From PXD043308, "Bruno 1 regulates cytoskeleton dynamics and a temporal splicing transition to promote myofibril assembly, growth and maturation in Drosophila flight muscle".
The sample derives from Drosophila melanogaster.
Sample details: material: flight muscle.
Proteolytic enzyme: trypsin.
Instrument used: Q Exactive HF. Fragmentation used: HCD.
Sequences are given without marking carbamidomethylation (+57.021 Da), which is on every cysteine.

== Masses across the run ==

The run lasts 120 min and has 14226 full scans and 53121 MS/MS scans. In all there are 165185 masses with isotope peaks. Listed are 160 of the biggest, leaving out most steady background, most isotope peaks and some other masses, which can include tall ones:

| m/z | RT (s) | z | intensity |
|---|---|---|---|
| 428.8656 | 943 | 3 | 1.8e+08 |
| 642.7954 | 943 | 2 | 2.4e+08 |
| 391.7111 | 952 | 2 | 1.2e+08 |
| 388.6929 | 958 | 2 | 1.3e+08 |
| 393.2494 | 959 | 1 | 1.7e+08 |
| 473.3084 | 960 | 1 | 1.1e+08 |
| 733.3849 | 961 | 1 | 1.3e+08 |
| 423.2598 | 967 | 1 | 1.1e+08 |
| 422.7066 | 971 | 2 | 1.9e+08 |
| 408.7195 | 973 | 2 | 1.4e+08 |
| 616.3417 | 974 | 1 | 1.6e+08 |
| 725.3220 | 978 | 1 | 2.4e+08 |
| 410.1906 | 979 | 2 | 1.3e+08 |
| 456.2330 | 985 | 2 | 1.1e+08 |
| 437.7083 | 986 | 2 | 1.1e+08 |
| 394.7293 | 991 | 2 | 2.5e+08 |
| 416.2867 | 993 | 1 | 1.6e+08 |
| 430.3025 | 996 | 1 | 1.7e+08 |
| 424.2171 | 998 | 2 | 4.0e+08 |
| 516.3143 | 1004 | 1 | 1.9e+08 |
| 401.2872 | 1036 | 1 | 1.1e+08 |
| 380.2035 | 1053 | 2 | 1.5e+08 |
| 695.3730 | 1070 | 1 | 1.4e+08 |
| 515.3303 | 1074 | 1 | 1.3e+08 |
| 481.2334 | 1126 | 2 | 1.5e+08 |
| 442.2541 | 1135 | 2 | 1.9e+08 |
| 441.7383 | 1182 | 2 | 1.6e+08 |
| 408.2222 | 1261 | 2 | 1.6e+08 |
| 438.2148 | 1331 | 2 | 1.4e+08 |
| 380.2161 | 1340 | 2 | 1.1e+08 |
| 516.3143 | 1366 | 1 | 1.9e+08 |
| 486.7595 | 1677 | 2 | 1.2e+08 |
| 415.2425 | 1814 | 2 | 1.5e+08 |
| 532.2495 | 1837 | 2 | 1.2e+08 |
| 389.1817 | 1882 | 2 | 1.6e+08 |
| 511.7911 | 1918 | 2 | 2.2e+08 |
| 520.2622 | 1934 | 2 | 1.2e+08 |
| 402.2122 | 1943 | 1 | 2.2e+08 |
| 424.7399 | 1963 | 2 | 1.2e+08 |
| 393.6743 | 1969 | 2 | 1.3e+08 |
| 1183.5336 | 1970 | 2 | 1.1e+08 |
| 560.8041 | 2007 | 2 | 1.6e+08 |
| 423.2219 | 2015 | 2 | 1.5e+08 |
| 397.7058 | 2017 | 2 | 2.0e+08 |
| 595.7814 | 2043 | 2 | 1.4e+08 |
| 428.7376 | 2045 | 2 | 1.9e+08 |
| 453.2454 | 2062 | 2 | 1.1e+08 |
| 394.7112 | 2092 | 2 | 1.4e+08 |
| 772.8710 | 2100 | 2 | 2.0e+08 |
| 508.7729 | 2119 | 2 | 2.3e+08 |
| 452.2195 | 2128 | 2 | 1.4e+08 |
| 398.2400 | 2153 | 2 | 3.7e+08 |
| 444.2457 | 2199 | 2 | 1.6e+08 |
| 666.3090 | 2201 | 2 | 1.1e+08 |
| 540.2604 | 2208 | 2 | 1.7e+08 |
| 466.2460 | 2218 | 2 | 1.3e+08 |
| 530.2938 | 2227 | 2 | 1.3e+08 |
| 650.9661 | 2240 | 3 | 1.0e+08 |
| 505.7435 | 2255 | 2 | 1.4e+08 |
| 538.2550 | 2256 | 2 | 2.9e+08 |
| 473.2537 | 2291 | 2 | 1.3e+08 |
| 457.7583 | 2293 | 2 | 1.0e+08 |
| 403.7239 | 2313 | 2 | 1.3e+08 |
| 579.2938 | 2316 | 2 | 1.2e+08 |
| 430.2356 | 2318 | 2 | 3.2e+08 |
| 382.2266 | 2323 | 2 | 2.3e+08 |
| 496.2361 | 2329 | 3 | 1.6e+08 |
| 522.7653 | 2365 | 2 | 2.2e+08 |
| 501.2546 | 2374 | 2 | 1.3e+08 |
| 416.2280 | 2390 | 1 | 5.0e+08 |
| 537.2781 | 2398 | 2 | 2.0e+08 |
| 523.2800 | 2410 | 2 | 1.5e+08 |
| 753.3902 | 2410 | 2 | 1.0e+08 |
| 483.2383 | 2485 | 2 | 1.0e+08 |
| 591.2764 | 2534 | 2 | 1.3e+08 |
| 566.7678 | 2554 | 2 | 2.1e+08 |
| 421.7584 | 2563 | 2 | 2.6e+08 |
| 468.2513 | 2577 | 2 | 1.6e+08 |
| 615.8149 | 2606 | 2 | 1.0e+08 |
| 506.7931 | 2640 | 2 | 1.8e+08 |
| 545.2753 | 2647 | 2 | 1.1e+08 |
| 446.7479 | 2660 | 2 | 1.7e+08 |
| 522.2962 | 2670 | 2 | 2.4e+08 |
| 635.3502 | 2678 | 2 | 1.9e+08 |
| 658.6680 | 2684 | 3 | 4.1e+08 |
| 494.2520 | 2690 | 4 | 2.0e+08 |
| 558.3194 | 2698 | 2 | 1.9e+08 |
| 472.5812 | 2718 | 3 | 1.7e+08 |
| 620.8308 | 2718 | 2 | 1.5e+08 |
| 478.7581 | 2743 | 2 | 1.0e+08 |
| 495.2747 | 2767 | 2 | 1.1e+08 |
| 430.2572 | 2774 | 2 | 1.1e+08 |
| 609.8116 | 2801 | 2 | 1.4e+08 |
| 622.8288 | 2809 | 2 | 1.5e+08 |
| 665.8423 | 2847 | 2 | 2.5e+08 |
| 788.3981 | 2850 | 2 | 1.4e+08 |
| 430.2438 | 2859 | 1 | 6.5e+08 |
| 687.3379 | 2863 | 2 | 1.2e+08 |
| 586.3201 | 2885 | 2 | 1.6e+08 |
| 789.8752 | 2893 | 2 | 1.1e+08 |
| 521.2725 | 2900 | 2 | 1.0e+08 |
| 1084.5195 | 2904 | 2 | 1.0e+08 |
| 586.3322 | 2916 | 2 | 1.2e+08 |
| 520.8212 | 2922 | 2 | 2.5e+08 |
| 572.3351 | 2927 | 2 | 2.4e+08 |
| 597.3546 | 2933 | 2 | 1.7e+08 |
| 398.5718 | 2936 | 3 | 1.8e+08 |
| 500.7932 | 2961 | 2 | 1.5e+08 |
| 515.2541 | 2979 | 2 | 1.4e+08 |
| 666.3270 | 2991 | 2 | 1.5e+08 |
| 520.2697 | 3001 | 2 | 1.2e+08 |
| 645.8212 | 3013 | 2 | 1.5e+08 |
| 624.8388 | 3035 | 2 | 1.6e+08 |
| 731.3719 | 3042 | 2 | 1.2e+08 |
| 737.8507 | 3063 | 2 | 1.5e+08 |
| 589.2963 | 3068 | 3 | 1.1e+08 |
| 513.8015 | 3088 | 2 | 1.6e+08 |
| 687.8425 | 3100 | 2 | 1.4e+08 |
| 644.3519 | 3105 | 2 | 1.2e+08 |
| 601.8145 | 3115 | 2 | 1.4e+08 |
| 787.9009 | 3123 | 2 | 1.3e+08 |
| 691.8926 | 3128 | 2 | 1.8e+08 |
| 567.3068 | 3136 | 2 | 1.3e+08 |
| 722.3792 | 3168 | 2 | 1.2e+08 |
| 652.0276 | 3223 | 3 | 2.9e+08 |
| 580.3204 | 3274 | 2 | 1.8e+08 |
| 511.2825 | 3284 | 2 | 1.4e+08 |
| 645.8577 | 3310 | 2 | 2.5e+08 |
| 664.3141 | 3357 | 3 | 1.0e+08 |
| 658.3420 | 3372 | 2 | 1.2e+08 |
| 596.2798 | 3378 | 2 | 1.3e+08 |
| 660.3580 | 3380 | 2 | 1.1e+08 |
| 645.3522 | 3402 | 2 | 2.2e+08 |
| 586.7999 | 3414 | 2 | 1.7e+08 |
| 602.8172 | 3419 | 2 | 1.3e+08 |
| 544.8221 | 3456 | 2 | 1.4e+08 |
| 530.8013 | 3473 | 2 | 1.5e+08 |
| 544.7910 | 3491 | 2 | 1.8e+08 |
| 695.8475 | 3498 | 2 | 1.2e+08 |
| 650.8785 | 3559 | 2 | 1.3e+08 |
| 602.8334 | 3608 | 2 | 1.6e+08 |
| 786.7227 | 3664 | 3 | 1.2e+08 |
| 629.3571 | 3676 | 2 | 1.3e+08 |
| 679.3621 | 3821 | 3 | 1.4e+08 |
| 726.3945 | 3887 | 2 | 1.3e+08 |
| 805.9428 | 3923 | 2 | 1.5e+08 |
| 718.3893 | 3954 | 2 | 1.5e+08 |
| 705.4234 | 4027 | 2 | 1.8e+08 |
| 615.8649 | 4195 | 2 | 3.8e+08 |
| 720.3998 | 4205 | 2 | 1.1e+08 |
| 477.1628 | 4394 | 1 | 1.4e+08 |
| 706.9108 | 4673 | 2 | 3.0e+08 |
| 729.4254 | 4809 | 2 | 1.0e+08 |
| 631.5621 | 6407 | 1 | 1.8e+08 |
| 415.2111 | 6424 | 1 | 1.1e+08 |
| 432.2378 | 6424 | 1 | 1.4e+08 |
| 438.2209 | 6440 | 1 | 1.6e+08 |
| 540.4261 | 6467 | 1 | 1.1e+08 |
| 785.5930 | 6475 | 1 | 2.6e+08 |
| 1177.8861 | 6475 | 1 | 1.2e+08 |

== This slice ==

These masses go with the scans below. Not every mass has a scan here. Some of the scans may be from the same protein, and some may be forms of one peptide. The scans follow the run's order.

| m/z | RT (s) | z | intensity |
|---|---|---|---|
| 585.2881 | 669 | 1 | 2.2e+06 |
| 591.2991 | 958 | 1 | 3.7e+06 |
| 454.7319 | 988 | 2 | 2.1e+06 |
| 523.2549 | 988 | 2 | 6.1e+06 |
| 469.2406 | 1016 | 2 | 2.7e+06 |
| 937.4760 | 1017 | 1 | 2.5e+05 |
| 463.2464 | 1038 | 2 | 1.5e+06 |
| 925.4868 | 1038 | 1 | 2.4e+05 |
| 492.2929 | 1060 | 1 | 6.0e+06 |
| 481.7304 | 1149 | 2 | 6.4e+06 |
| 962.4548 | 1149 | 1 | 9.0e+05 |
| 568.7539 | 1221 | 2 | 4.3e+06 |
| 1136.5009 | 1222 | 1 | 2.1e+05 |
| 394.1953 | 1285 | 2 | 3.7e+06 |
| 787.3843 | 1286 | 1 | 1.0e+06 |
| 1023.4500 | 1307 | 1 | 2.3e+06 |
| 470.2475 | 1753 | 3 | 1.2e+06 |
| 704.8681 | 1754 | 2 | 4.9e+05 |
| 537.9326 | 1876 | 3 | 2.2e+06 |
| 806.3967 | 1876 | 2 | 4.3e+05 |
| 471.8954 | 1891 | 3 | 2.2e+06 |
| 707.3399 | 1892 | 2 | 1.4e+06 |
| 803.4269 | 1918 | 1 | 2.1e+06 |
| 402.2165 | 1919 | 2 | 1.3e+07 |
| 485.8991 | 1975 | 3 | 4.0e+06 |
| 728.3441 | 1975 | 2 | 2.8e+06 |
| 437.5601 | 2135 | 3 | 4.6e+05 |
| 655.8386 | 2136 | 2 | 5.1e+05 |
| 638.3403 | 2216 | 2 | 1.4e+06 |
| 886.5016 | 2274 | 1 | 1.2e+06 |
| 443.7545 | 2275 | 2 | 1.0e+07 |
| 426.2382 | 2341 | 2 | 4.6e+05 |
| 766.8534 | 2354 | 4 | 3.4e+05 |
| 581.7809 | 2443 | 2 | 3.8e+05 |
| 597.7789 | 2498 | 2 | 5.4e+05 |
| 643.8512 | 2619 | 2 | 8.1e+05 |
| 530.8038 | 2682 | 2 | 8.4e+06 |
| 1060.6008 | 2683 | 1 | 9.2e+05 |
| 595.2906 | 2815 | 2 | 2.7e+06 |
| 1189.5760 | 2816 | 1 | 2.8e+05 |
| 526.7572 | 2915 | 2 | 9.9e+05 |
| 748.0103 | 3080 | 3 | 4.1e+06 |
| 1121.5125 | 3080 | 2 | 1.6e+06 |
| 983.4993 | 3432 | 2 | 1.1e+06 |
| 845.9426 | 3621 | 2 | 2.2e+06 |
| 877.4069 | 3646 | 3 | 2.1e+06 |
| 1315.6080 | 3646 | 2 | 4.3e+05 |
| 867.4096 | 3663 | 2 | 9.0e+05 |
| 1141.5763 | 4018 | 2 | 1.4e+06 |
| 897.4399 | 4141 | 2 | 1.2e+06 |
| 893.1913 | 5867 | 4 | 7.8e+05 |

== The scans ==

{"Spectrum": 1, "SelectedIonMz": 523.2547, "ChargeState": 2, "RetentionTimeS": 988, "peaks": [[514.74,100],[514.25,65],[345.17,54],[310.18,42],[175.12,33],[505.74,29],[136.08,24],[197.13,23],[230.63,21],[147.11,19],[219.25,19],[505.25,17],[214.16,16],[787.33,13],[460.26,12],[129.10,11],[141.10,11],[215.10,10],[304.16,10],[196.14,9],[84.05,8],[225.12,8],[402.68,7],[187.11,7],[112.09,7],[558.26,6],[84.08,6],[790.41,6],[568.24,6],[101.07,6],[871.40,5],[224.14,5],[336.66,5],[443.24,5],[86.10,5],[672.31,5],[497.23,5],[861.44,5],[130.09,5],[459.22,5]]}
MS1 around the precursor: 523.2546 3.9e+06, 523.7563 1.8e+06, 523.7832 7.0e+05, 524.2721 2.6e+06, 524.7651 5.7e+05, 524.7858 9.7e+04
ID: QLDNDRER
P(correct): 99%
Assigned peaks: 514.74 prec-NH3^2 | 514.25 prec-H2O^2 | 345.17 y5^2 | 175.12 y1 | 214.16 a2 | 787.33 y6-NH3 | 460.26 y3 | 304.16 y2 | 84.05 imm. E-H2O | 225.12 b2-NH3 | 402.68 y6^2 | 112.09 imm. R-NH3 | 558.26 y4-NH3 | 568.24 b5-H2O | 101.07 a1 | 871.40 b7 | 224.14 b2-H2O | 336.66 y5-NH3^2 | 443.24 y3-NH3 | 86.10 imm. L/I | 672.31 y5-NH3 | 459.22 y7^2

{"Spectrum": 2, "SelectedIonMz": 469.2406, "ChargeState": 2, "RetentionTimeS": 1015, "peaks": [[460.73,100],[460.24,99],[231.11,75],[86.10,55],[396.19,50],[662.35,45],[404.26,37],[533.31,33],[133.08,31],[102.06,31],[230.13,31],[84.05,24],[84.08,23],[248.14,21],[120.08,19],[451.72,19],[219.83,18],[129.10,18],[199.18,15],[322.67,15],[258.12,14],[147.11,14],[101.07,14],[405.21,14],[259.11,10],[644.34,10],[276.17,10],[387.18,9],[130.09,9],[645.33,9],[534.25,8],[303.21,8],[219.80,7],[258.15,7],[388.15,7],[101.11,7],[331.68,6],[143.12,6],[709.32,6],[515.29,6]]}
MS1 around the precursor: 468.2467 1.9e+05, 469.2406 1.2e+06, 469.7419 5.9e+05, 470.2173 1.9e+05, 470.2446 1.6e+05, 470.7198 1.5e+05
ID: QFEETRK
P(correct): 99%
Assigned peaks: 460.73 prec-NH3^2 | 460.24 prec-H2O^2 | 396.19 b6^2 | 662.35 y5 | 404.26 y3 | 533.31 y4 | 102.06 imm. E | 84.05 imm. E-H2O | 84.08 imm. K-NH3 | 248.14 a2 | 120.08 imm. F | 129.10 y1-H2O | 322.67 y5-H2O^2 | 258.12 b2-H2O | 147.11 y1 | 101.07 a1 | 405.21 y6^2 | 259.11 b2-NH3 | 644.34 y5-H2O | 387.18 b6-H2O^2 | 130.09 y1-NH3 | 645.33 y5-NH3 | 303.21 y2 | 258.15 y4-H2O^2 | 388.15 b3-NH3 | 101.11 imm. K | 331.68 y5^2 | 515.29 y4-H2O

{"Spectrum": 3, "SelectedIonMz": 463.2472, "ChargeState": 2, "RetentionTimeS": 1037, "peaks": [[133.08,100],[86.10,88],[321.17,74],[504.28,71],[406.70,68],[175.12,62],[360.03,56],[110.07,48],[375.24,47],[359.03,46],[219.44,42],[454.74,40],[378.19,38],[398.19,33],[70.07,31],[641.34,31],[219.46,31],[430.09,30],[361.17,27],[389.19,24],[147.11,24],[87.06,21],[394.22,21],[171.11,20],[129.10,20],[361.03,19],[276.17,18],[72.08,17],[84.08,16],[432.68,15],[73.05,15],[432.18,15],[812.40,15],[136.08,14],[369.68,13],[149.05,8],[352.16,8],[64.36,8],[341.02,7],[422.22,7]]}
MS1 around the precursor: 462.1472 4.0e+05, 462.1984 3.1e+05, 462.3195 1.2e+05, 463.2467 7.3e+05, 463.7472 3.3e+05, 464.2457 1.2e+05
ID: LGNHEVTR
P(correct): 99%
Assigned peaks: 86.10 imm. L/I | 321.17 y5^2 | 504.28 y4 | 406.70 y7^2 | 175.12 y1 | 110.07 imm. H | 375.24 y3 | 454.74 prec-NH3^2 | 378.19 y6^2 | 398.19 y7-NH3^2 | 641.34 y5 | 87.06 imm. N | 394.22 a4 | 171.11 b2 | 276.17 y2 | 72.08 imm. V | 812.40 y7 | 369.68 y6-NH3^2 | 422.22 b4

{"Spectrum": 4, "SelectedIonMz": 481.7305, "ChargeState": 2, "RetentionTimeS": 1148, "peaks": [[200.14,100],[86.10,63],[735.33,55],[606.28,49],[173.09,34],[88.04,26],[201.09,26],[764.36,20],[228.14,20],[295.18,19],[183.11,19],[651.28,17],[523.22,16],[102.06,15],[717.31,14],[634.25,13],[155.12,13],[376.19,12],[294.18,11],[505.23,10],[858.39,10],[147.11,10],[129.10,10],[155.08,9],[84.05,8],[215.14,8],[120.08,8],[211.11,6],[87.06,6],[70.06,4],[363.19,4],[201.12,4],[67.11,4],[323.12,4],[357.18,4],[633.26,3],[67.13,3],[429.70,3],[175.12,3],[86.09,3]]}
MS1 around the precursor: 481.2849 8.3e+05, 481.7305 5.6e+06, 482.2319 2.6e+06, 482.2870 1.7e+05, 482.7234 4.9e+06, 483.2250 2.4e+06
ID: NLETENSR
P(correct): 99%
Assigned peaks: 200.14 a2 | 86.10 imm. L/I | 735.33 y6 | 606.28 y5 | 228.14 b2 | 102.06 imm. E | 717.31 y6-H2O | 376.19 y3 | 505.23 y4 | 84.05 imm. E-H2O | 211.11 b2-NH3 | 87.06 a1 | 357.18 b3 | 175.12 y1
Probably mixed in: AEIQCTDK (2+), giving 147.11 y1 | 201.09 b2 | 363.19 y3 | 523.22 y4 | 651.28 y5 | 764.36 y6

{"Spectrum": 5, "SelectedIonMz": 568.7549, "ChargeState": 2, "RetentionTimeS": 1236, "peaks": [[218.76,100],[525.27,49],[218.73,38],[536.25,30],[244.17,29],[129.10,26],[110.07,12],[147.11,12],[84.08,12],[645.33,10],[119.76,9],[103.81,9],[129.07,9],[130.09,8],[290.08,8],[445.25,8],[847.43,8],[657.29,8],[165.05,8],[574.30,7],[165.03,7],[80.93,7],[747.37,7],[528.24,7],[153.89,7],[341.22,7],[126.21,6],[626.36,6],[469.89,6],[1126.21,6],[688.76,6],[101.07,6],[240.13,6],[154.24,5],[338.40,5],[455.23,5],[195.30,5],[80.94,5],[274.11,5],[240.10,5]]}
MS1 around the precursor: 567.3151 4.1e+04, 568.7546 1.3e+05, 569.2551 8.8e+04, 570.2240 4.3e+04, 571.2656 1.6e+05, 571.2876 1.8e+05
ID: ECTTAEGNVR
P(correct): 90%
Assigned peaks: 645.33 y6 | 290.08 b2 | 445.25 y4 | 847.43 y8 | 574.30 y5

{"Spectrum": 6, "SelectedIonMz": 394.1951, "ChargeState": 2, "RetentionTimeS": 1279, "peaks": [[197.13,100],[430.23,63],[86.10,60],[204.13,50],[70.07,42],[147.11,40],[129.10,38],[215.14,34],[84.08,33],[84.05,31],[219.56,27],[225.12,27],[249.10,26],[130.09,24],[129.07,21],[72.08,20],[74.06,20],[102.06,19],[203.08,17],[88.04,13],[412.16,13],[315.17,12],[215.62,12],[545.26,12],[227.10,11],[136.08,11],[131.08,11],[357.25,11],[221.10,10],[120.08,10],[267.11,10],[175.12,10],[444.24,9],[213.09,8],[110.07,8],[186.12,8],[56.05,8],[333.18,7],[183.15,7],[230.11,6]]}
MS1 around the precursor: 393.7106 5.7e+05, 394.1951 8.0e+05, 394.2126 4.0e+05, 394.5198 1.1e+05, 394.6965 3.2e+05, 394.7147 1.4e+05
ID: EIDPEGK
P(correct): 99%
Assigned peaks: 430.23 y4 | 86.10 imm. L/I | 204.13 y2 | 70.07 imm. P | 147.11 y1 | 129.10 y1-H2O | 215.14 a2 | 84.08 imm. K-NH3 | 84.05 imm. E-H2O | 225.12 b2-H2O | 130.09 y1-NH3 | 102.06 a1 | 88.04 imm. D | 315.17 y3-H2O | 215.62 y4^2 | 545.26 y5 | 227.10 internal-PE | 213.09 internal-DP | 186.12 y2-H2O | 333.18 y3

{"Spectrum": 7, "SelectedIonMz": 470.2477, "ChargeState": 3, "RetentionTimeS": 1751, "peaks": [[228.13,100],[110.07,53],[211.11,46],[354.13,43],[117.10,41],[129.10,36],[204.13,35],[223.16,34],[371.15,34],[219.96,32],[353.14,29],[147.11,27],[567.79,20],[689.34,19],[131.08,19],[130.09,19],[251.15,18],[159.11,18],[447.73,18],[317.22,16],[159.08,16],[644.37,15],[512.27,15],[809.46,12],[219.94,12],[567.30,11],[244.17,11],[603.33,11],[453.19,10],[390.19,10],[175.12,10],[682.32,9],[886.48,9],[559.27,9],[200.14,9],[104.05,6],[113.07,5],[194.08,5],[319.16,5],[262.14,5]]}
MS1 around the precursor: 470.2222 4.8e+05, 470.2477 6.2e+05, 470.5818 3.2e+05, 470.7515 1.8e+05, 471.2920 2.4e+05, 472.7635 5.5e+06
ID: ASVQHNQGGNVLGK
P(correct): 99%
Assigned peaks: 110.07 imm. H | 129.10 y1-H2O | 204.13 y2 | 147.11 y1 | 567.79 y11-NH3^2 | 131.08 a2 | 130.09 y1-NH3 | 159.11 y3^2 | 317.22 y3 | 159.08 b2 | 644.37 y7 | 512.27 y10^2 | 886.48 y9 | 319.16 b6^2 | 262.14 b5^2

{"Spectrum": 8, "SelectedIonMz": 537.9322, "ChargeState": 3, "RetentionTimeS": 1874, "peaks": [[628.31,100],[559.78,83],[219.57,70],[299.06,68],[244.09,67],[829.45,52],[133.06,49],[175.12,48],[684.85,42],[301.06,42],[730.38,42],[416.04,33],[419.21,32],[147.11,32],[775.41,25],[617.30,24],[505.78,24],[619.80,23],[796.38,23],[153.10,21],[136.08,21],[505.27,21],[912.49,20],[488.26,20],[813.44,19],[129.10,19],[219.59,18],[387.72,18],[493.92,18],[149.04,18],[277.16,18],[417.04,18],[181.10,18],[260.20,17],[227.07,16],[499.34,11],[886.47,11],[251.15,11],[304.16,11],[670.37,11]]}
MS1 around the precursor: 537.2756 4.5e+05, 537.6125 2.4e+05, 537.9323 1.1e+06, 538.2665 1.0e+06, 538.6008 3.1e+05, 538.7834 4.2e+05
ID: DQIHSQEINESRR
P(correct): 90%
Assigned peaks: 628.31 y10^2 | 559.78 y9^2 | 244.09 b2 | 175.12 y1 | 684.85 y11^2 | 419.21 y10^3 | 619.80 y10-NH3^2 | 387.72 y6^2 | 227.07 b2-NH3

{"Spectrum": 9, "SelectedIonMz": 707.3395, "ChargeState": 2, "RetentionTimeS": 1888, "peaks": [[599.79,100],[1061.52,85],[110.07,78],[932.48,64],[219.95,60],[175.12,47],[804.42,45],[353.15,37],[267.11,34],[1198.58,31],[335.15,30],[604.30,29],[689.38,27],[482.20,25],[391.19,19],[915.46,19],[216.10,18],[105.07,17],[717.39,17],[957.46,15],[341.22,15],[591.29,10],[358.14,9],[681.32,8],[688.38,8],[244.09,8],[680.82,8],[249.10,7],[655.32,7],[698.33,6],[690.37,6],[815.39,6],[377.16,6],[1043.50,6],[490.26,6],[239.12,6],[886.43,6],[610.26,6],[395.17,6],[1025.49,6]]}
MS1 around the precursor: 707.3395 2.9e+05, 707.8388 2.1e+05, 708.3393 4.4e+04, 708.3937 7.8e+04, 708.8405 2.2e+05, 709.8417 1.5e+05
ID: SQHEQSINVTDR
P(correct): 99%
Assigned peaks: 599.79 y10^2 | 1061.52 y9 | 110.07 imm. H | 932.48 y8 | 175.12 y1 | 804.42 y7 | 353.15 b3 | 267.11 internal-HE | 1198.58 y10 | 335.15 b3-H2O | 604.30 y5 | 482.20 b4 | 391.19 y3 | 915.46 y8-NH3 | 216.10 b2 | 717.39 y6 | 249.10 internal-HE-H2O | 655.32 y11-NH3^2 | 698.33 prec-H2O^2 | 377.16 internal-QHE-H2O | 1043.50 y9-H2O | 490.26 y4 | 239.12 internal-HE-CO | 610.26 b5 | 395.17 internal-QHE
Probably mixed in: DQNVAASGGSDAPPK (2+), giving 244.09 b2 | 341.22 y3 | 358.14 b3 | 815.39 y9 | 886.43 y10 | 957.46 y11

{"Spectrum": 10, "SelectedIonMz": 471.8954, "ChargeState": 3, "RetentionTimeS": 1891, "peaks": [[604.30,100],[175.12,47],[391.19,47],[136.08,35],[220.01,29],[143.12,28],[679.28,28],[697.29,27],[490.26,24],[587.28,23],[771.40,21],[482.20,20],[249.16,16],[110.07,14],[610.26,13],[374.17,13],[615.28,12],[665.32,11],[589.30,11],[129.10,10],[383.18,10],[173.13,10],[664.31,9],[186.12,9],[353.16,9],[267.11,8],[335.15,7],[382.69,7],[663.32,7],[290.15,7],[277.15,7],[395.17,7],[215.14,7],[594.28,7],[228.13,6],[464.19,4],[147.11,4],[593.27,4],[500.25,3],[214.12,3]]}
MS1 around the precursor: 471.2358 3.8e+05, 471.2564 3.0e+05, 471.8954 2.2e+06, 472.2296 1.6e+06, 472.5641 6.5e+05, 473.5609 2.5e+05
The same neutral mass as scan 9, at another charge and at about the same time. The peaks in common include that scan's b3, b4, b5, y1, y3, y4 and y5.
ID: SQHEQSINVTDR
P(correct): 99%
Assigned peaks: 604.30 y5 | 175.12 y1 | 391.19 y3 | 679.28 b6-H2O | 697.29 b6 | 490.26 y4 | 587.28 y5-NH3 | 482.20 b4 | 110.07 imm. H | 610.26 b5 | 186.12 internal-NV-CO | 353.16 b3 | 267.11 internal-HE | 335.15 b3-H2O | 290.15 y2 | 395.17 internal-QHE | 228.13 internal-IN | 464.19 b4-H2O | 214.12 internal-NV

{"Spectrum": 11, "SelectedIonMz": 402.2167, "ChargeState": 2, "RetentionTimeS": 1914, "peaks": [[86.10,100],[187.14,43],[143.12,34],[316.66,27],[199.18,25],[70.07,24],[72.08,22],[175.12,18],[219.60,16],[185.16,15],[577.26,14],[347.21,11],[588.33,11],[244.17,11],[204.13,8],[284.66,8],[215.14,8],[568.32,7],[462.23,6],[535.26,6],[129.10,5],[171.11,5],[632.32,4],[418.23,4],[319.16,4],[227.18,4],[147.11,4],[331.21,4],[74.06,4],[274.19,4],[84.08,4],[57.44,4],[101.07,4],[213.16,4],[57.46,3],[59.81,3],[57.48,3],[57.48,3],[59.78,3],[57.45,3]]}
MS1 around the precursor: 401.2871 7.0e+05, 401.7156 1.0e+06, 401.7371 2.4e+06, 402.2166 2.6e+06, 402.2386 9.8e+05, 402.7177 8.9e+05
ID: LLDDTAR
P(correct): 95%
Assigned peaks: 86.10 imm. L/I | 199.18 a2 | 175.12 y1 | 577.26 y5 | 347.21 y3 | 462.23 y4 | 227.18 b2 | 74.06 imm. T

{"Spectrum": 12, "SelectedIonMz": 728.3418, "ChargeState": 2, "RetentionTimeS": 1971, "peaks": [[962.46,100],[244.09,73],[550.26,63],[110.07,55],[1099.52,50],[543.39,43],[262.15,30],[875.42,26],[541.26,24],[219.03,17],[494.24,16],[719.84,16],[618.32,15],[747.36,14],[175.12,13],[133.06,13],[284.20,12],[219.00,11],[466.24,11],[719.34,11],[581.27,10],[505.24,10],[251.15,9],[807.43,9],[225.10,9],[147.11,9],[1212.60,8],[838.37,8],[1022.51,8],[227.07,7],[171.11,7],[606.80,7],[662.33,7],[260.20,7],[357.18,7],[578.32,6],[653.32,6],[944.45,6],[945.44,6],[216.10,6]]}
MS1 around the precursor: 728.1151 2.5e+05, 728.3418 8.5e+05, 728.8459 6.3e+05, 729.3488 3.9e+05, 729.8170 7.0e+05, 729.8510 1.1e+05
Against scan 8, this peptide measures about 156.11 Da lighter. Shared peaks include scan 8's b2 and y1. Shifted by that mass, divided by the ion's charge: scan 8's y10^2 to 550.26 (y9^2 here), y11^2 to 606.80 (y10^2 here).
ID: DQIHSQEINESR
P(correct): 99%
Assigned peaks: 962.46 y8 | 244.09 b2 | 550.26 y9^2 | 110.07 imm. H | 1099.52 y9 | 262.15 y2 | 875.42 y7 | 541.26 y9-H2O^2 | 494.24 b4 | 719.84 prec-NH3^2 | 618.32 y5 | 747.36 y6 | 175.12 y1 | 466.24 a4 | 719.34 prec-H2O^2 | 581.27 b5 | 505.24 y4 | 251.15 internal-IH | 225.10 internal-HS | 1212.60 y10 | 838.37 b7 | 227.07 b2-NH3 | 606.80 y10^2 | 662.33 y11-NH3^2 | 357.18 b3 | 944.45 y8-H2O | 945.44 y8-NH3 | 216.10 a2

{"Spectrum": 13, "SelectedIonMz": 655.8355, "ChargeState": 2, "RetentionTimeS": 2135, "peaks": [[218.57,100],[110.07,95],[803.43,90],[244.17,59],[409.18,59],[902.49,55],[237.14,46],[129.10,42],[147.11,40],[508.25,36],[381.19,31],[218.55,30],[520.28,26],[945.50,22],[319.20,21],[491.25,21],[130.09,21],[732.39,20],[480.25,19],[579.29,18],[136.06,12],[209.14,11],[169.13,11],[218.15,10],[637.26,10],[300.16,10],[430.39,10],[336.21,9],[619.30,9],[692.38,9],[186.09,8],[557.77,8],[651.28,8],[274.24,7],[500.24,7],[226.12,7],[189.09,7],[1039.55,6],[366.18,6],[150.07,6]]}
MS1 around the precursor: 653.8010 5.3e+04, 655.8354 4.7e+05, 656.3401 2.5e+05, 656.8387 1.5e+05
ID: GDVHVAIQGDTAK
P(correct): 90%
Assigned peaks: 110.07 imm. H | 803.43 y8 | 409.18 b4 | 902.49 y9 | 237.14 internal-VH | 129.10 y1-H2O | 147.11 y1 | 508.25 b5 | 381.19 a4 | 520.28 y10^2 | 319.20 y3 | 491.25 y5 | 130.09 y1-NH3 | 732.39 y7 | 480.25 a5 | 579.29 b6 | 209.14 internal-VH-CO | 218.15 y2 | 336.21 internal-VHV | 619.30 y6 | 692.38 b7 | 186.09 internal-QG | 1039.55 y10

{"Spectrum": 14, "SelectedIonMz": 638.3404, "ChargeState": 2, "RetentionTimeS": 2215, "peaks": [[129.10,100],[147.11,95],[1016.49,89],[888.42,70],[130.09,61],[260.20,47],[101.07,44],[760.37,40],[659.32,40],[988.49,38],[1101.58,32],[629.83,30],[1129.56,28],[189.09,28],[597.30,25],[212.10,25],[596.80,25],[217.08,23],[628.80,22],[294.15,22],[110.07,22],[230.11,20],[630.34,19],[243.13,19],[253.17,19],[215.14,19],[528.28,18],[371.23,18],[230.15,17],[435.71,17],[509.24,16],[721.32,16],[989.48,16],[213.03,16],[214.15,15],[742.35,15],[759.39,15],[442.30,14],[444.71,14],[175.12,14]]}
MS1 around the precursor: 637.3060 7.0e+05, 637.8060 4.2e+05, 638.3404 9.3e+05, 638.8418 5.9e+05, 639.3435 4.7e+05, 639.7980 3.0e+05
ID: LREEMTQQLK
P(correct): 99%
Assigned peaks: 129.10 y1-H2O | 147.11 y1 | 1016.49 b8 | 888.42 b7 | 130.09 y1-NH3 | 260.20 y2 | 101.07 imm. Q | 760.37 b6 | 659.32 b5 | 988.49 a8 | 1101.58 a9 | 629.83 prec-NH3^2 | 1129.56 b9 | 212.10 internal-TQ-H2O | 230.11 internal-TQ | 253.17 b2-NH3 | 528.28 b4 | 371.23 y3-NH3 | 435.71 b7-H2O^2 | 742.35 b6-H2O | 444.71 b7^2

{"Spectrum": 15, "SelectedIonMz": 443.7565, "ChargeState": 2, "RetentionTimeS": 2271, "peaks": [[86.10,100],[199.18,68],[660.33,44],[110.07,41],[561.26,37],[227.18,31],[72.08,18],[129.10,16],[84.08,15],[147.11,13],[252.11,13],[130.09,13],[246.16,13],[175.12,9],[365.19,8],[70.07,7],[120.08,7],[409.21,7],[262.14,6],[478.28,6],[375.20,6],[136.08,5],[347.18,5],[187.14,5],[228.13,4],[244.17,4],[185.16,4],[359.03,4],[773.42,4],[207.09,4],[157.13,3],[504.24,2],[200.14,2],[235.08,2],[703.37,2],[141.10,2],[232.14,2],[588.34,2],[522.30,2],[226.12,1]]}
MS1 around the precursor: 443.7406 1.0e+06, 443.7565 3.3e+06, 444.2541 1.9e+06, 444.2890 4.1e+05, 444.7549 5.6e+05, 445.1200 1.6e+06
ID: LLVGEEAR
P(correct): 90%
Assigned peaks: 86.10 imm. L/I | 199.18 a2 | 660.33 y6 | 561.26 y5 | 227.18 b2 | 72.08 imm. V | 246.16 y2 | 175.12 y1 | 375.20 y3 | 773.42 y7 | 504.24 y4

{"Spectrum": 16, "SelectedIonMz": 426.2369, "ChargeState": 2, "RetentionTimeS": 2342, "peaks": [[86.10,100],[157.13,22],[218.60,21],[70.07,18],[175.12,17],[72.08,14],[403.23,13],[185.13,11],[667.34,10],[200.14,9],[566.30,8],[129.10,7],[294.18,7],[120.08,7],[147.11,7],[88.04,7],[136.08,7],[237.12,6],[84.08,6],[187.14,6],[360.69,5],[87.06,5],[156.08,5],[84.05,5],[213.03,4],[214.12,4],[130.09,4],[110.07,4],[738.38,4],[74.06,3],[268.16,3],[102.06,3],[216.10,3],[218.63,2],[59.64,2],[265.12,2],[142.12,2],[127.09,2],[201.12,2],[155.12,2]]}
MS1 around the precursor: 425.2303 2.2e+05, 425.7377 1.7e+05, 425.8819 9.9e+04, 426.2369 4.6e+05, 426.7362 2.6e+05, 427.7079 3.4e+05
ID: LATYIDR
P(correct): 99%
Assigned peaks: 86.10 imm. L/I | 157.13 a2 | 175.12 y1 | 403.23 y3 | 185.13 b2 | 667.34 y5 | 566.30 y4 | 88.04 imm. D | 136.08 imm. Y | 237.12 internal-TY-CO | 360.69 y6-H2O^2 | 738.38 y6 | 74.06 imm. T | 268.16 b3-H2O | 265.12 internal-TY

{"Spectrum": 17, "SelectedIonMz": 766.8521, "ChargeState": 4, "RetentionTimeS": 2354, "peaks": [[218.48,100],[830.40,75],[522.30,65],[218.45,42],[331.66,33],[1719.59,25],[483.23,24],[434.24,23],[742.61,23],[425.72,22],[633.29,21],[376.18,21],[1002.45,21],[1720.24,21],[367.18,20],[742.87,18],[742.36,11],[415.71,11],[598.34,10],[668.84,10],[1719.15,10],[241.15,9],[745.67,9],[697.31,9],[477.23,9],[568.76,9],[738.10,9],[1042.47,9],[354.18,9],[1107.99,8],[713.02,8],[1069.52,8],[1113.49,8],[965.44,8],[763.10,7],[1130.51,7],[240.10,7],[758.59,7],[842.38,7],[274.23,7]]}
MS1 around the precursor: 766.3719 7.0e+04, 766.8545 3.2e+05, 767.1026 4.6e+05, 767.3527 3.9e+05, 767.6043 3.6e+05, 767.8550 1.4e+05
ID: RRS(+79.97)VTAVDGNEQLYHQQGDPQQSNEK
P(correct): 85%
Assigned peaks: 830.40 y7 | 331.66 b5-H2O^2 | 483.23 b8^2 | 434.24 b8-H3PO4^2 | 742.61 prec-H3PO4^4 M+1 | 425.72 b7^2 | 633.29 b11^2 | 376.18 b6^2 | 1002.45 y9 | 367.18 y6^2 | 742.87 prec-H3PO4^4 M+2 | 742.36 prec-H3PO4^4 | 415.71 y7^2 | 241.15 b4-H3PO4^2 | 745.67 b19^3 | 697.31 b12^2 | 477.23 y4 | 568.76 b10^2 | 354.18 internal-PQQ | 1107.99 y19^2 | 1113.49 y10-NH3 | 965.44 b8 | 1130.51 y10

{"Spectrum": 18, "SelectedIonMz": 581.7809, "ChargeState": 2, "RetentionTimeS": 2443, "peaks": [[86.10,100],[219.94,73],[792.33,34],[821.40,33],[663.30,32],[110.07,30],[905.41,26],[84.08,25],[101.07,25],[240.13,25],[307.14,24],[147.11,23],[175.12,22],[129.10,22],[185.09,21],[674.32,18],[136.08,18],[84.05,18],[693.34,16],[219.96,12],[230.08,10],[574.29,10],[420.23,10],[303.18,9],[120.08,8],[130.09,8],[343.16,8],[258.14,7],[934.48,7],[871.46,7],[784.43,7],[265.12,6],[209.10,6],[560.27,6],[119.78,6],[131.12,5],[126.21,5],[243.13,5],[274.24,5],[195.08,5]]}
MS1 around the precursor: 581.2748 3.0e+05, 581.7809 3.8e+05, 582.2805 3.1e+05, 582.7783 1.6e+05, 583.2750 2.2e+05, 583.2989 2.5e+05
ID: GSILEACEQR
P(correct): 99%
Assigned peaks: 86.10 imm. L/I | 792.33 y6 | 663.30 y5 | 905.41 y7 | 101.07 imm. Q | 240.13 b3-H2O | 175.12 y1 | 84.05 imm. E-H2O | 303.18 y2 | 258.14 b3

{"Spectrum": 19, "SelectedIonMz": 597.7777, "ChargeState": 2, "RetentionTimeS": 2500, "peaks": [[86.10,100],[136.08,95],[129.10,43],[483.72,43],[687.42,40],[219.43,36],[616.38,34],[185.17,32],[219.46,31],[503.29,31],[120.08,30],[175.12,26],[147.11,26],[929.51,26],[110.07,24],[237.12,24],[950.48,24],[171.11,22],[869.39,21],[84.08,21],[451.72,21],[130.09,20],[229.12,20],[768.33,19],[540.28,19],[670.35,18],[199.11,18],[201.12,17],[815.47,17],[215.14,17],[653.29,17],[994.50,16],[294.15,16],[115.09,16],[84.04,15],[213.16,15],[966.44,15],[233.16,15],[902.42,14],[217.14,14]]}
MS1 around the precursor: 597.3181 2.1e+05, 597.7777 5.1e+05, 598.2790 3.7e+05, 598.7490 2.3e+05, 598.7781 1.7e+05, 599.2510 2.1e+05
ID: LDPTNSSWM(+15.99)K
P(correct): 99%
Assigned peaks: 86.10 imm. L/I | 129.10 y1-H2O | 483.72 y8^2 | 147.11 y1 | 869.39 y7 | 84.08 imm. K-NH3 | 451.72 y8-CH4SO^2 | 130.09 y1-NH3 | 229.12 b2 | 768.33 y6 | 201.12 a2 | 294.15 y2 | 966.44 y8

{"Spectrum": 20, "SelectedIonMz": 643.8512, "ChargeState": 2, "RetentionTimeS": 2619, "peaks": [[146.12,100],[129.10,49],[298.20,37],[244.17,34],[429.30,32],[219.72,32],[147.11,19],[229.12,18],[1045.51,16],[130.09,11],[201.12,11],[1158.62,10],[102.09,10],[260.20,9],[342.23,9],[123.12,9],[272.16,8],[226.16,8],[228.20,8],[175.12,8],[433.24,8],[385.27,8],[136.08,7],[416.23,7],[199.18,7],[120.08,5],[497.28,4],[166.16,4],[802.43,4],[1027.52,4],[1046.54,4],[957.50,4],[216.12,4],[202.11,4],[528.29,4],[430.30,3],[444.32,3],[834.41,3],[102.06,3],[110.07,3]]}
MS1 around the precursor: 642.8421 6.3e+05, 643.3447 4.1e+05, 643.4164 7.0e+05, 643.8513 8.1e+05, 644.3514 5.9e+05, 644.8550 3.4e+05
ID: KLNEDLNEALK
P(correct): 90%
Assigned peaks: 129.10 y1-H2O | 147.11 y1 | 1045.51 y9 | 130.09 y1-NH3 | 260.20 y2 | 802.43 y7 | 1027.52 b9 | 102.06 imm. E

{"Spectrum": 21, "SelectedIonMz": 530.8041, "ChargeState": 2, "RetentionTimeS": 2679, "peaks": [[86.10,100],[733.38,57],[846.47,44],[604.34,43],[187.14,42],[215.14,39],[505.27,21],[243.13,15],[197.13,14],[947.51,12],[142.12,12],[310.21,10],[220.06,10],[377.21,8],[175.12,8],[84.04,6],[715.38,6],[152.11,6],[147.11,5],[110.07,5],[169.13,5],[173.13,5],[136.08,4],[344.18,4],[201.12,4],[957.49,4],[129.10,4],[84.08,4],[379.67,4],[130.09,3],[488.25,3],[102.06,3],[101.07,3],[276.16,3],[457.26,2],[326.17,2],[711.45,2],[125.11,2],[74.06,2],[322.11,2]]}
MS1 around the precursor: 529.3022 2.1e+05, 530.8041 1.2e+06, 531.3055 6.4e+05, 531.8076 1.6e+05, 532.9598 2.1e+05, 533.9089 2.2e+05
ID: LTIEVQTTR
P(correct): 99%
Assigned peaks: 86.10 imm. L/I | 733.38 y6 | 846.47 y7 | 604.34 y5 | 187.14 a2 | 215.14 b2 | 505.27 y4 | 243.13 internal-IE | 197.13 b2-H2O | 947.51 y8 | 310.21 b3-H2O | 377.21 y3 | 175.12 y1 | 84.04 imm. E-H2O | 715.38 y6-H2O | 344.18 internal-TIE | 488.25 y4-NH3 | 102.06 imm. E | 101.07 imm. Q | 276.16 y2 | 457.26 b4 | 326.17 internal-TIE-H2O | 74.06 imm. T

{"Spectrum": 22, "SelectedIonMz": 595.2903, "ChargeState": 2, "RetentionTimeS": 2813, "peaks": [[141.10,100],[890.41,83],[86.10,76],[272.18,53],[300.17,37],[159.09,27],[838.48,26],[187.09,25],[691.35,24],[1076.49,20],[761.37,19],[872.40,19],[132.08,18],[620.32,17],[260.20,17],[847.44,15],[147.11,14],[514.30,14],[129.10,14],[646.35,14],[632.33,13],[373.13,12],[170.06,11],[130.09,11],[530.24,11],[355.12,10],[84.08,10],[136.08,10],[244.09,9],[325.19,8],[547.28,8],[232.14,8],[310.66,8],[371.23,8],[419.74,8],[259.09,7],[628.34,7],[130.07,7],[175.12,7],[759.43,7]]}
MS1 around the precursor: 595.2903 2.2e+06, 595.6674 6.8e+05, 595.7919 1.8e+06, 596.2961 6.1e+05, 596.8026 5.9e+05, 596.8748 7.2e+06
ID: LWEENEELK
P(correct): 99%
Assigned peaks: 890.41 y7 | 86.10 imm. L/I | 272.18 a2 | 300.17 b2 | 159.09 imm. W | 1076.49 y8 | 761.37 y6 | 872.40 y7-H2O | 260.20 y2 | 147.11 y1 | 129.10 y1-H2O | 632.33 y5 | 373.13 internal-EEN | 130.09 y1-NH3 | 530.24 y8-NH3^2 | 355.12 internal-EEN-H2O | 84.08 imm. K-NH3 | 244.09 internal-EN | 371.23 y3-H2O | 259.09 internal-EE

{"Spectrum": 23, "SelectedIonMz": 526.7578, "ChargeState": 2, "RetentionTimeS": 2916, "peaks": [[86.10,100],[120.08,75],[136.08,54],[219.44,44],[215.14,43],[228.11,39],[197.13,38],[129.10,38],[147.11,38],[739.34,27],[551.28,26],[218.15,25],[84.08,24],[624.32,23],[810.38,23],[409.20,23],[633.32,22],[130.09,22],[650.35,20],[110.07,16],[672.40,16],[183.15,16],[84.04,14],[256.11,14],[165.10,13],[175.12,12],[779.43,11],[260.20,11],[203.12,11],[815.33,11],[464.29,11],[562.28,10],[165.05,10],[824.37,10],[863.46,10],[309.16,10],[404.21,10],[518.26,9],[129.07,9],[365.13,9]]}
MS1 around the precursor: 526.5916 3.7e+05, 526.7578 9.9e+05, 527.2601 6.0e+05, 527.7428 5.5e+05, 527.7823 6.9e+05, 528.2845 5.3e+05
ID: ELADCGFIK
P(correct): 99%
Assigned peaks: 86.10 imm. L/I | 120.08 imm. F | 215.14 a2 | 129.10 y1-H2O | 147.11 y1 | 739.34 y6 | 84.08 imm. K-NH3 | 624.32 y5 | 810.38 y7 | 130.09 y1-NH3 | 84.04 imm. E-H2O | 260.20 y2 | 464.29 y4 | 365.13 internal-CGF

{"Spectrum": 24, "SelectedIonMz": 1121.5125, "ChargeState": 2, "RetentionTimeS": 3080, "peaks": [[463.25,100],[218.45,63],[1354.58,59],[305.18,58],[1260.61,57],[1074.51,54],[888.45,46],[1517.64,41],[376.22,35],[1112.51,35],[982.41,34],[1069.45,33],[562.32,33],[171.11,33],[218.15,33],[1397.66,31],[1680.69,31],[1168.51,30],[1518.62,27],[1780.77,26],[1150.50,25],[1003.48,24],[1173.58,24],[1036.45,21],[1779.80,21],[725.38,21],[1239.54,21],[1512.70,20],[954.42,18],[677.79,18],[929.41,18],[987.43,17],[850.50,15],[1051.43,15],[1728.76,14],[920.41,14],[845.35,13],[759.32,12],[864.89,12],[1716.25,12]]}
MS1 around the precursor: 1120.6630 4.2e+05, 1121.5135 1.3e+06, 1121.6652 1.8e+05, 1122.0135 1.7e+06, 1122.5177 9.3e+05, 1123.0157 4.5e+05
ID: AVVDESEDHSVADYYVSASAK
P(correct): 99%
Assigned peaks: 463.25 y5 | 1354.58 b13 | 305.18 y3 | 1260.61 y12 | 1074.51 y10 | 888.45 y8 | 1517.64 b14 | 376.22 y4 | 1112.51 prec-H2O^2 | 982.41 b9 | 1069.45 b10 | 562.32 y6 | 171.11 b2 | 218.15 y2 | 1397.66 y13 | 1680.69 b15 | 1168.51 b11 | 1150.50 b11-H2O | 1003.48 y9 | 1173.58 y11 | 1036.45 y19^2 | 725.38 y7 | 1239.54 b12 | 1512.70 y14 | 954.42 a9 | 677.79 b13^2 | 929.41 y17^2 | 1051.43 b10-H2O | 1728.76 y16 | 920.41 y17-H2O^2 | 845.35 b8 | 759.32 b14^2 | 864.89 y16^2

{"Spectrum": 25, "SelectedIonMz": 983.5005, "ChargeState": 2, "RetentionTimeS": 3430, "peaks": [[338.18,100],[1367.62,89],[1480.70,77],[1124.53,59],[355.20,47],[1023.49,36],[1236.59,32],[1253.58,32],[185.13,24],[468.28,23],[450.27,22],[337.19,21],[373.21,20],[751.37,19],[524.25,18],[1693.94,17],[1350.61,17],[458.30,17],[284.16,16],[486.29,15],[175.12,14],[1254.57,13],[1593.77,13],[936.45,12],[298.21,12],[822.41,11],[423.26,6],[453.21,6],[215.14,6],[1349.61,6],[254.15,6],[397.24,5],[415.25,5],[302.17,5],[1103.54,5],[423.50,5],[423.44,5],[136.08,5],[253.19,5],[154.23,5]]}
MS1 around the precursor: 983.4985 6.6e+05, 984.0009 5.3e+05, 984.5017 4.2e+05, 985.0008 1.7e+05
ID: LASTIINETSNANIADYR
P(correct): 99%
Assigned peaks: 338.18 y2 | 1367.62 y12 | 1480.70 y13 | 1124.53 y10 | 355.20 b4-H2O | 1023.49 y9 | 1253.58 y11 | 185.13 b2 | 468.28 b5-H2O | 373.21 b4 | 751.37 y6 | 524.25 y4 | 458.30 a5 | 284.16 internal-STI-H2O | 486.29 b5 | 175.12 y1 | 936.45 y8 | 822.41 y7 | 453.21 y3 | 215.14 internal-TI | 1349.61 y12-H2O | 254.15 b3-H2O | 302.17 internal-STI | 136.08 imm. Y

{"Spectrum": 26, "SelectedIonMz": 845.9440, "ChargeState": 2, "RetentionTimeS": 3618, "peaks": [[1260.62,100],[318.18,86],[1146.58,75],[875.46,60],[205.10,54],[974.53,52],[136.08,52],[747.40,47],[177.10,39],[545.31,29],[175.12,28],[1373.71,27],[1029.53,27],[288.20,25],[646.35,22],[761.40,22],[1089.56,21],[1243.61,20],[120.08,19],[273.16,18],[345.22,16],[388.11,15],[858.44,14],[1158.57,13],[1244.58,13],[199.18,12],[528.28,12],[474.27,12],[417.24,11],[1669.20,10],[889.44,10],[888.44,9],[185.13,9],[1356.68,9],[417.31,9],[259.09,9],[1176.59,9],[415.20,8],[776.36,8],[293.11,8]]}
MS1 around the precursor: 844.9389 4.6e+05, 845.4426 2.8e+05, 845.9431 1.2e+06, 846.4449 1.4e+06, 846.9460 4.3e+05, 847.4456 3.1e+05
ID: GFLLNGDVQTTGAELR
P(correct): 99%
Assigned peaks: 1260.62 y12 | 318.18 b3 | 1146.58 b11 | 875.46 y8 | 205.10 b2 | 974.53 y9 | 747.40 y7 | 177.10 a2 | 545.31 b5 | 175.12 y1 | 1373.71 y13 | 288.20 y2 | 646.35 y6 | 1089.56 y10 | 120.08 imm. F | 528.28 b5-NH3 | 417.24 y3 | 1356.68 y13-NH3

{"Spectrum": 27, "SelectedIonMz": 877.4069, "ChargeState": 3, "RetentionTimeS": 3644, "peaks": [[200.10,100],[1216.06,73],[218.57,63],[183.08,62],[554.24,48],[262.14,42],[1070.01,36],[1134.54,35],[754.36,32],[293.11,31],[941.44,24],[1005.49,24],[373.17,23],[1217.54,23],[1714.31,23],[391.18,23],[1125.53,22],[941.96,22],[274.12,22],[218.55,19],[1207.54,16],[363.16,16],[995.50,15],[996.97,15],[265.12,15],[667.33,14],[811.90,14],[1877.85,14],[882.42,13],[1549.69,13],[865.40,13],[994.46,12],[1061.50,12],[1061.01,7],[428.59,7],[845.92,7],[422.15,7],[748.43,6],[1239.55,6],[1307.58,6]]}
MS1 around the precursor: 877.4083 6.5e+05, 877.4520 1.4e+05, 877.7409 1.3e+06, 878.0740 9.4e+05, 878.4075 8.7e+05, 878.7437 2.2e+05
ID: AQYEEQMQINRDEIQSLYEDK
P(correct): 99%
Assigned peaks: 200.10 b2 | 1216.06 y19^2 | 183.08 b2-NH3 | 554.24 y4 | 262.14 y2 | 1070.01 y17^2 | 1134.54 y18^2 | 754.36 y6 | 293.11 internal-YE | 941.44 y15^2 | 1005.49 y16^2 | 373.17 y3-H2O | 1217.54 b10-H2O | 391.18 y3 | 1125.53 y18-H2O^2 | 1207.54 y19-NH3^2 | 363.16 b3 | 995.50 y8 | 996.97 y16-NH3^2 | 265.12 internal-YE-CO | 667.33 y5 | 811.90 y13^2 | 882.42 y7 | 865.40 y7-NH3 | 1061.50 y17-NH3^2 | 1061.01 y17-H2O^2 | 422.15 internal-YEE | 1239.55 y10

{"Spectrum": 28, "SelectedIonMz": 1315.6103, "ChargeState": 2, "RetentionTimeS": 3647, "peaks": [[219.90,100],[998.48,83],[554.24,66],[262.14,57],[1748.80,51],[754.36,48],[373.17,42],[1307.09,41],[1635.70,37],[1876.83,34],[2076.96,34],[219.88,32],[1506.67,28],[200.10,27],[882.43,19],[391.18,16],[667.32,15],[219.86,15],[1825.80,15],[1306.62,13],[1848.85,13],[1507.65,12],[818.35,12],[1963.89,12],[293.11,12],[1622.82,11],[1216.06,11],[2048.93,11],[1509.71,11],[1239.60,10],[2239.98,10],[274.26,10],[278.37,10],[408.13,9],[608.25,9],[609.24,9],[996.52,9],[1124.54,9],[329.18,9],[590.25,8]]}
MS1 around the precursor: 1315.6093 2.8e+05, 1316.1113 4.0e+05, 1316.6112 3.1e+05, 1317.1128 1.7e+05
The same neutral mass as scan 27, at another charge and at about the same time. The peaks in common include scan 27's b2, y2, y3, y4, y5, y6, y7 and y19^2.
ID: AQYEEQMQINRDEIQSLYEDK
P(correct): 99%
Assigned peaks: 554.24 y4 | 262.14 y2 | 1748.80 b14 | 754.36 y6 | 373.17 y3-H2O | 1307.09 prec-NH3^2 | 1635.70 b13 | 1876.83 b15 | 2076.96 b17 | 1506.67 b12 | 200.10 b2 | 882.43 y7 | 391.18 y3 | 667.32 y5 | 1306.62 prec-H2O^2 | 1848.85 a15 | 818.35 b13^2 | 1963.89 b16 | 293.11 internal-YE | 1622.82 y13 | 1216.06 y19^2 | 1509.71 y12 | 1124.54 y9 | 329.18 internal-IQS

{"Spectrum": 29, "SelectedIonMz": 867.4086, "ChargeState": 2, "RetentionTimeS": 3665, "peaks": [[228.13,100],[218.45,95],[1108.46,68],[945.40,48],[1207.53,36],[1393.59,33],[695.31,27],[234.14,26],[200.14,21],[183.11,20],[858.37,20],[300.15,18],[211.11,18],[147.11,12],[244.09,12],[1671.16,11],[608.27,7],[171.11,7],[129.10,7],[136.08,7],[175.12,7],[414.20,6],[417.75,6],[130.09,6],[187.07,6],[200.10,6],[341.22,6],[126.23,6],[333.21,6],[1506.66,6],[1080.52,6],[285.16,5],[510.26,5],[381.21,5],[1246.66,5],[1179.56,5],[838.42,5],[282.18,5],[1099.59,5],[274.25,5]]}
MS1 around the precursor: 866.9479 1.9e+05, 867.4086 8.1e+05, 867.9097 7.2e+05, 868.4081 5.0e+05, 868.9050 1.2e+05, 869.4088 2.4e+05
ID: LNLGEVYSYSCDVSK
P(correct): 99%
Assigned peaks: 228.13 b2 | 1108.46 y9 | 945.40 y8 | 1207.53 y10 | 1393.59 y12 | 695.31 y6 | 234.14 y2 | 200.14 a2 | 858.37 y7 | 300.15 internal-LGE | 211.11 b2-NH3 | 147.11 y1 | 608.27 y5 | 171.11 internal-LG | 129.10 y1-H2O | 136.08 imm. Y | 414.20 internal-NLGE | 130.09 y1-NH3 | 187.07 internal-GE | 341.22 b3 | 333.21 y3 | 1506.66 y13 | 285.16 internal-NLG | 510.26 b5-NH3 | 381.21 b4-NH3

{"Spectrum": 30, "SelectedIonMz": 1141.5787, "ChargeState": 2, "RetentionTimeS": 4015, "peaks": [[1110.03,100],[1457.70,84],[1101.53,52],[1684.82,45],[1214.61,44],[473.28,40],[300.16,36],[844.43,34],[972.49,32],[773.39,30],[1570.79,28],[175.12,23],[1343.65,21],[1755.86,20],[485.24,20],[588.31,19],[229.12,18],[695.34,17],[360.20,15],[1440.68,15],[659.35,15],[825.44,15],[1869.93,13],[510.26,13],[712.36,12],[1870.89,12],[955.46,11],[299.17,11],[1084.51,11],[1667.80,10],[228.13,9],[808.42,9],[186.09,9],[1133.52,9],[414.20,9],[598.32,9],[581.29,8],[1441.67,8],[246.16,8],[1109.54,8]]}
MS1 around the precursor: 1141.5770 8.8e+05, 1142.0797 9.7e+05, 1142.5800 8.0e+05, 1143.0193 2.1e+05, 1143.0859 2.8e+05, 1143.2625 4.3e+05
ID: IDALNANINELEQANADLNAR
P(correct): 99%
Assigned peaks: 1457.70 y13 | 1101.53 y10 | 1684.82 y15 | 1214.61 y11 | 473.28 y4 | 300.16 b3 | 844.43 y8 | 972.49 y9 | 773.39 y7 | 1570.79 y14 | 175.12 y1 | 1343.65 y12 | 1755.86 y16 | 588.31 y5 | 229.12 b2 | 695.34 b7-NH3 | 360.20 y3 | 1440.68 y13-NH3 | 659.35 y6 | 825.44 b8 | 1869.93 y17 | 510.26 b5-NH3 | 712.36 b7 | 955.46 y9-NH3 | 299.17 internal-ALN | 1084.51 y10-NH3 | 1667.80 y15-NH3 | 228.13 internal-LN | 808.42 b8-NH3 | 186.09 internal-NA | 414.20 internal-DALN | 598.32 b6 | 581.29 b6-NH3 | 246.16 y2

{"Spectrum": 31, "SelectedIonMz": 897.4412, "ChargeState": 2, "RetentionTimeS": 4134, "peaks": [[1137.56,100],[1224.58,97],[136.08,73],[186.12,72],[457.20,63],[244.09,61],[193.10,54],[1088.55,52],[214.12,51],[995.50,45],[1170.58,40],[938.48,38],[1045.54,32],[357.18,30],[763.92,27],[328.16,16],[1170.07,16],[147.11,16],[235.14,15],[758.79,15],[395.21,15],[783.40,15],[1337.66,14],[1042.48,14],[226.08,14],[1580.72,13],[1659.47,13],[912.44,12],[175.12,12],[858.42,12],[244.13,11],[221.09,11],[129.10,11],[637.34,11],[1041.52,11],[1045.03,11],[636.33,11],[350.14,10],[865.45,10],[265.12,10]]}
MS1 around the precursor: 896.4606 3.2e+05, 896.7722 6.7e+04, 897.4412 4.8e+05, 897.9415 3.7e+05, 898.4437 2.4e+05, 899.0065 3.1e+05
ID: NVNEISPQEFNDLFK
P(correct): 99%
Assigned peaks: 1137.56 y9 | 1224.58 y10 | 186.12 a2 | 457.20 b4 | 244.09 internal-NE | 214.12 b2 | 357.18 internal-NEI | 328.16 b3 | 147.11 y1 | 783.40 y6 | 1337.66 y11 | 226.08 internal-NE-H2O | 912.44 y7 | 129.10 y1-H2O | 636.33 y5

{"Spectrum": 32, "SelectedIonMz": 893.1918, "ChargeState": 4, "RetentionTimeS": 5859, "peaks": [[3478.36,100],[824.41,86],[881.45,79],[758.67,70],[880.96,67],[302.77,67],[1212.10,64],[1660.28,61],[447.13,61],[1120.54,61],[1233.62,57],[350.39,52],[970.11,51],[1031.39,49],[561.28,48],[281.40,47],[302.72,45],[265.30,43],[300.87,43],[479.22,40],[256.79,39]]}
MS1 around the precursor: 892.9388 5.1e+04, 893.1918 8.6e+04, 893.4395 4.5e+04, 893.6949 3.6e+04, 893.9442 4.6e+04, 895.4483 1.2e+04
ID: EVQQNFAESLGYAEEIIWDLLSHEQHDVLR isolated at M+1
P(correct): 55%
Assigned peaks: 824.41 y13^2 | 880.96 y14^2 | 1212.10 y20^2 | 1120.54 y9 | 1233.62 y10

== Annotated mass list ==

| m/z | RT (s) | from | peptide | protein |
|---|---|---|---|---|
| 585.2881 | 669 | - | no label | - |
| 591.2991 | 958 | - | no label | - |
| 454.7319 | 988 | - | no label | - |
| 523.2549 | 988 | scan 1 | QLDNDRER | Lam |
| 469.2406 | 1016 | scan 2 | QFEETRK | Lam |
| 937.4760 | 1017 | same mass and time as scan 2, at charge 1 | QFEETRK | Lam |
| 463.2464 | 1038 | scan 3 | LGNHEVTR | pst |
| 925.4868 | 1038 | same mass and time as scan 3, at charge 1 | LGNHEVTR | pst |
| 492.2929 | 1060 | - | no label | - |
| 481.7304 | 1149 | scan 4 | NLETENSR | Lam |
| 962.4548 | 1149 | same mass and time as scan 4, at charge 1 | NLETENSR | Lam |
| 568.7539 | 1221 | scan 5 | ECTTAEGNVR | Lam |
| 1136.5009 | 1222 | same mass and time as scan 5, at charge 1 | ECTTAEGNVR | Lam |
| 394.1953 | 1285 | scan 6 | EIDPEGK | Lam |
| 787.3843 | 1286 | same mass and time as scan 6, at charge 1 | EIDPEGK | Lam |
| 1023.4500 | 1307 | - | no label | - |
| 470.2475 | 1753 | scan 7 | ASVQHNQGGNVLGK | pst |
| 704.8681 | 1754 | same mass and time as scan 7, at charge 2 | ASVQHNQGGNVLGK | pst |
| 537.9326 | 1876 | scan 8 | DQIHSQEINESRR | Lam |
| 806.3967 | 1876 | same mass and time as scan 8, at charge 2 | DQIHSQEINESRR | Lam |
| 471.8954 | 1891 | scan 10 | SQHEQSINVTDR | pst |
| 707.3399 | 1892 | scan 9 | SQHEQSINVTDR | pst |
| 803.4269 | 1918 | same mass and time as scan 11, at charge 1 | LLDDTAR | Lam |
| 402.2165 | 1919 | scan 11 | LLDDTAR | Lam |
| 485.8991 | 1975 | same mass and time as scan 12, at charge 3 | DQIHSQEINESR | Lam |
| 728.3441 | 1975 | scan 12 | DQIHSQEINESR | Lam |
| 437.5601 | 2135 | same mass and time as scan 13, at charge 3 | GDVHVAIQGDTAK | MESK2 |
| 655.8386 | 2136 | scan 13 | GDVHVAIQGDTAK | MESK2 |
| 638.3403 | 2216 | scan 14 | LREEMTQQLK | Lam |
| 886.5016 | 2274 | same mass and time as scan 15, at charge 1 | LLVGEEAR | Lam |
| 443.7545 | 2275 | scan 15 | LLVGEEAR | Lam |
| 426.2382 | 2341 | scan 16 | LATYIDR | Lam |
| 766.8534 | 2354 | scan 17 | RRS(+79.97)VTAVDGNEQLYHQQGDPQQSNEK | Lam |
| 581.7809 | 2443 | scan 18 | GSILEACEQR | MESK2 |
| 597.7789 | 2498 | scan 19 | LDPTNSSWM(+15.99)K | MESK2 |
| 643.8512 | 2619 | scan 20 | KLNEDLNEALK | Lam |
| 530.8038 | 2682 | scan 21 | LTIEVQTTR | Lam |
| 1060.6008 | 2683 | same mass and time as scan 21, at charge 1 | LTIEVQTTR | Lam |
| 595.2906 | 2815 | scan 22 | LWEENEELK | Lam |
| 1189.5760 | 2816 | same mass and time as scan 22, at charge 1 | LWEENEELK | Lam |
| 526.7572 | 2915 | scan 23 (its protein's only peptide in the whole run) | ELADCGFIK | stck (rests on one peptide) |
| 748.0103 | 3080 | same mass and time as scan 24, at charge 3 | AVVDESEDHSVADYYVSASAK | Lam |
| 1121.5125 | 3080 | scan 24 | AVVDESEDHSVADYYVSASAK | Lam |
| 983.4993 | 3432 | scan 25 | LASTIINETSNANIADYR | pst |
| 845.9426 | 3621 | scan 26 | GFLLNGDVQTTGAELR | pst |
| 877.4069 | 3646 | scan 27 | AQYEEQMQINRDEIQSLYEDK | Lam |
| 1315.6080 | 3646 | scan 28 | AQYEEQMQINRDEIQSLYEDK | Lam |
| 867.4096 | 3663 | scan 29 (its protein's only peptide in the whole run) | LNLGEVYSYSCDVSK | firl (rests on one peptide) |
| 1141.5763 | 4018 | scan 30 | IDALNANINELEQANADLNAR | Lam |
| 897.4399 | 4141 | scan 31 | NVNEISPQEFNDLFK | pst |
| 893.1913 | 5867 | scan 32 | EVQQNFAESLGYAEEIIWDLLSHEQHDVLR isolated at M+1 (uncertain) | pst, if the peptide is right |

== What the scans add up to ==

- Scans 1, 2, 4, 5, 6, 8, 11, 12, 14, 15, 16, 17, 20, 21, 22, 24, 27, 28 and 30: 18 peptides of Lamin Dm0 (Lam, P08928). These scans cover residues 65-71, 74-90, 114-120, 132-140, 149-158, 180-190, 198-204, 231-243, 273-293, 322-342, 349-356, 371-380, 402-409, 450-470, 477-483 and 593-618 of its 622 residues.
- Scans 3, 7, 9, 10, 25, 26 and 31: 6 peptides of GH06117p (pst, Q8IQ80). These scans cover residues 5-12, 294-305, 404-421, 455-469 and 489-518 of its 707 residues. Scan 32 may belong here too.
- Scans 13, 18 and 19: 3 peptides of GH09802p (MESK2, Q9GU50). These scans cover residues 40-49, 56-68 and 300-309 of its 485 residues.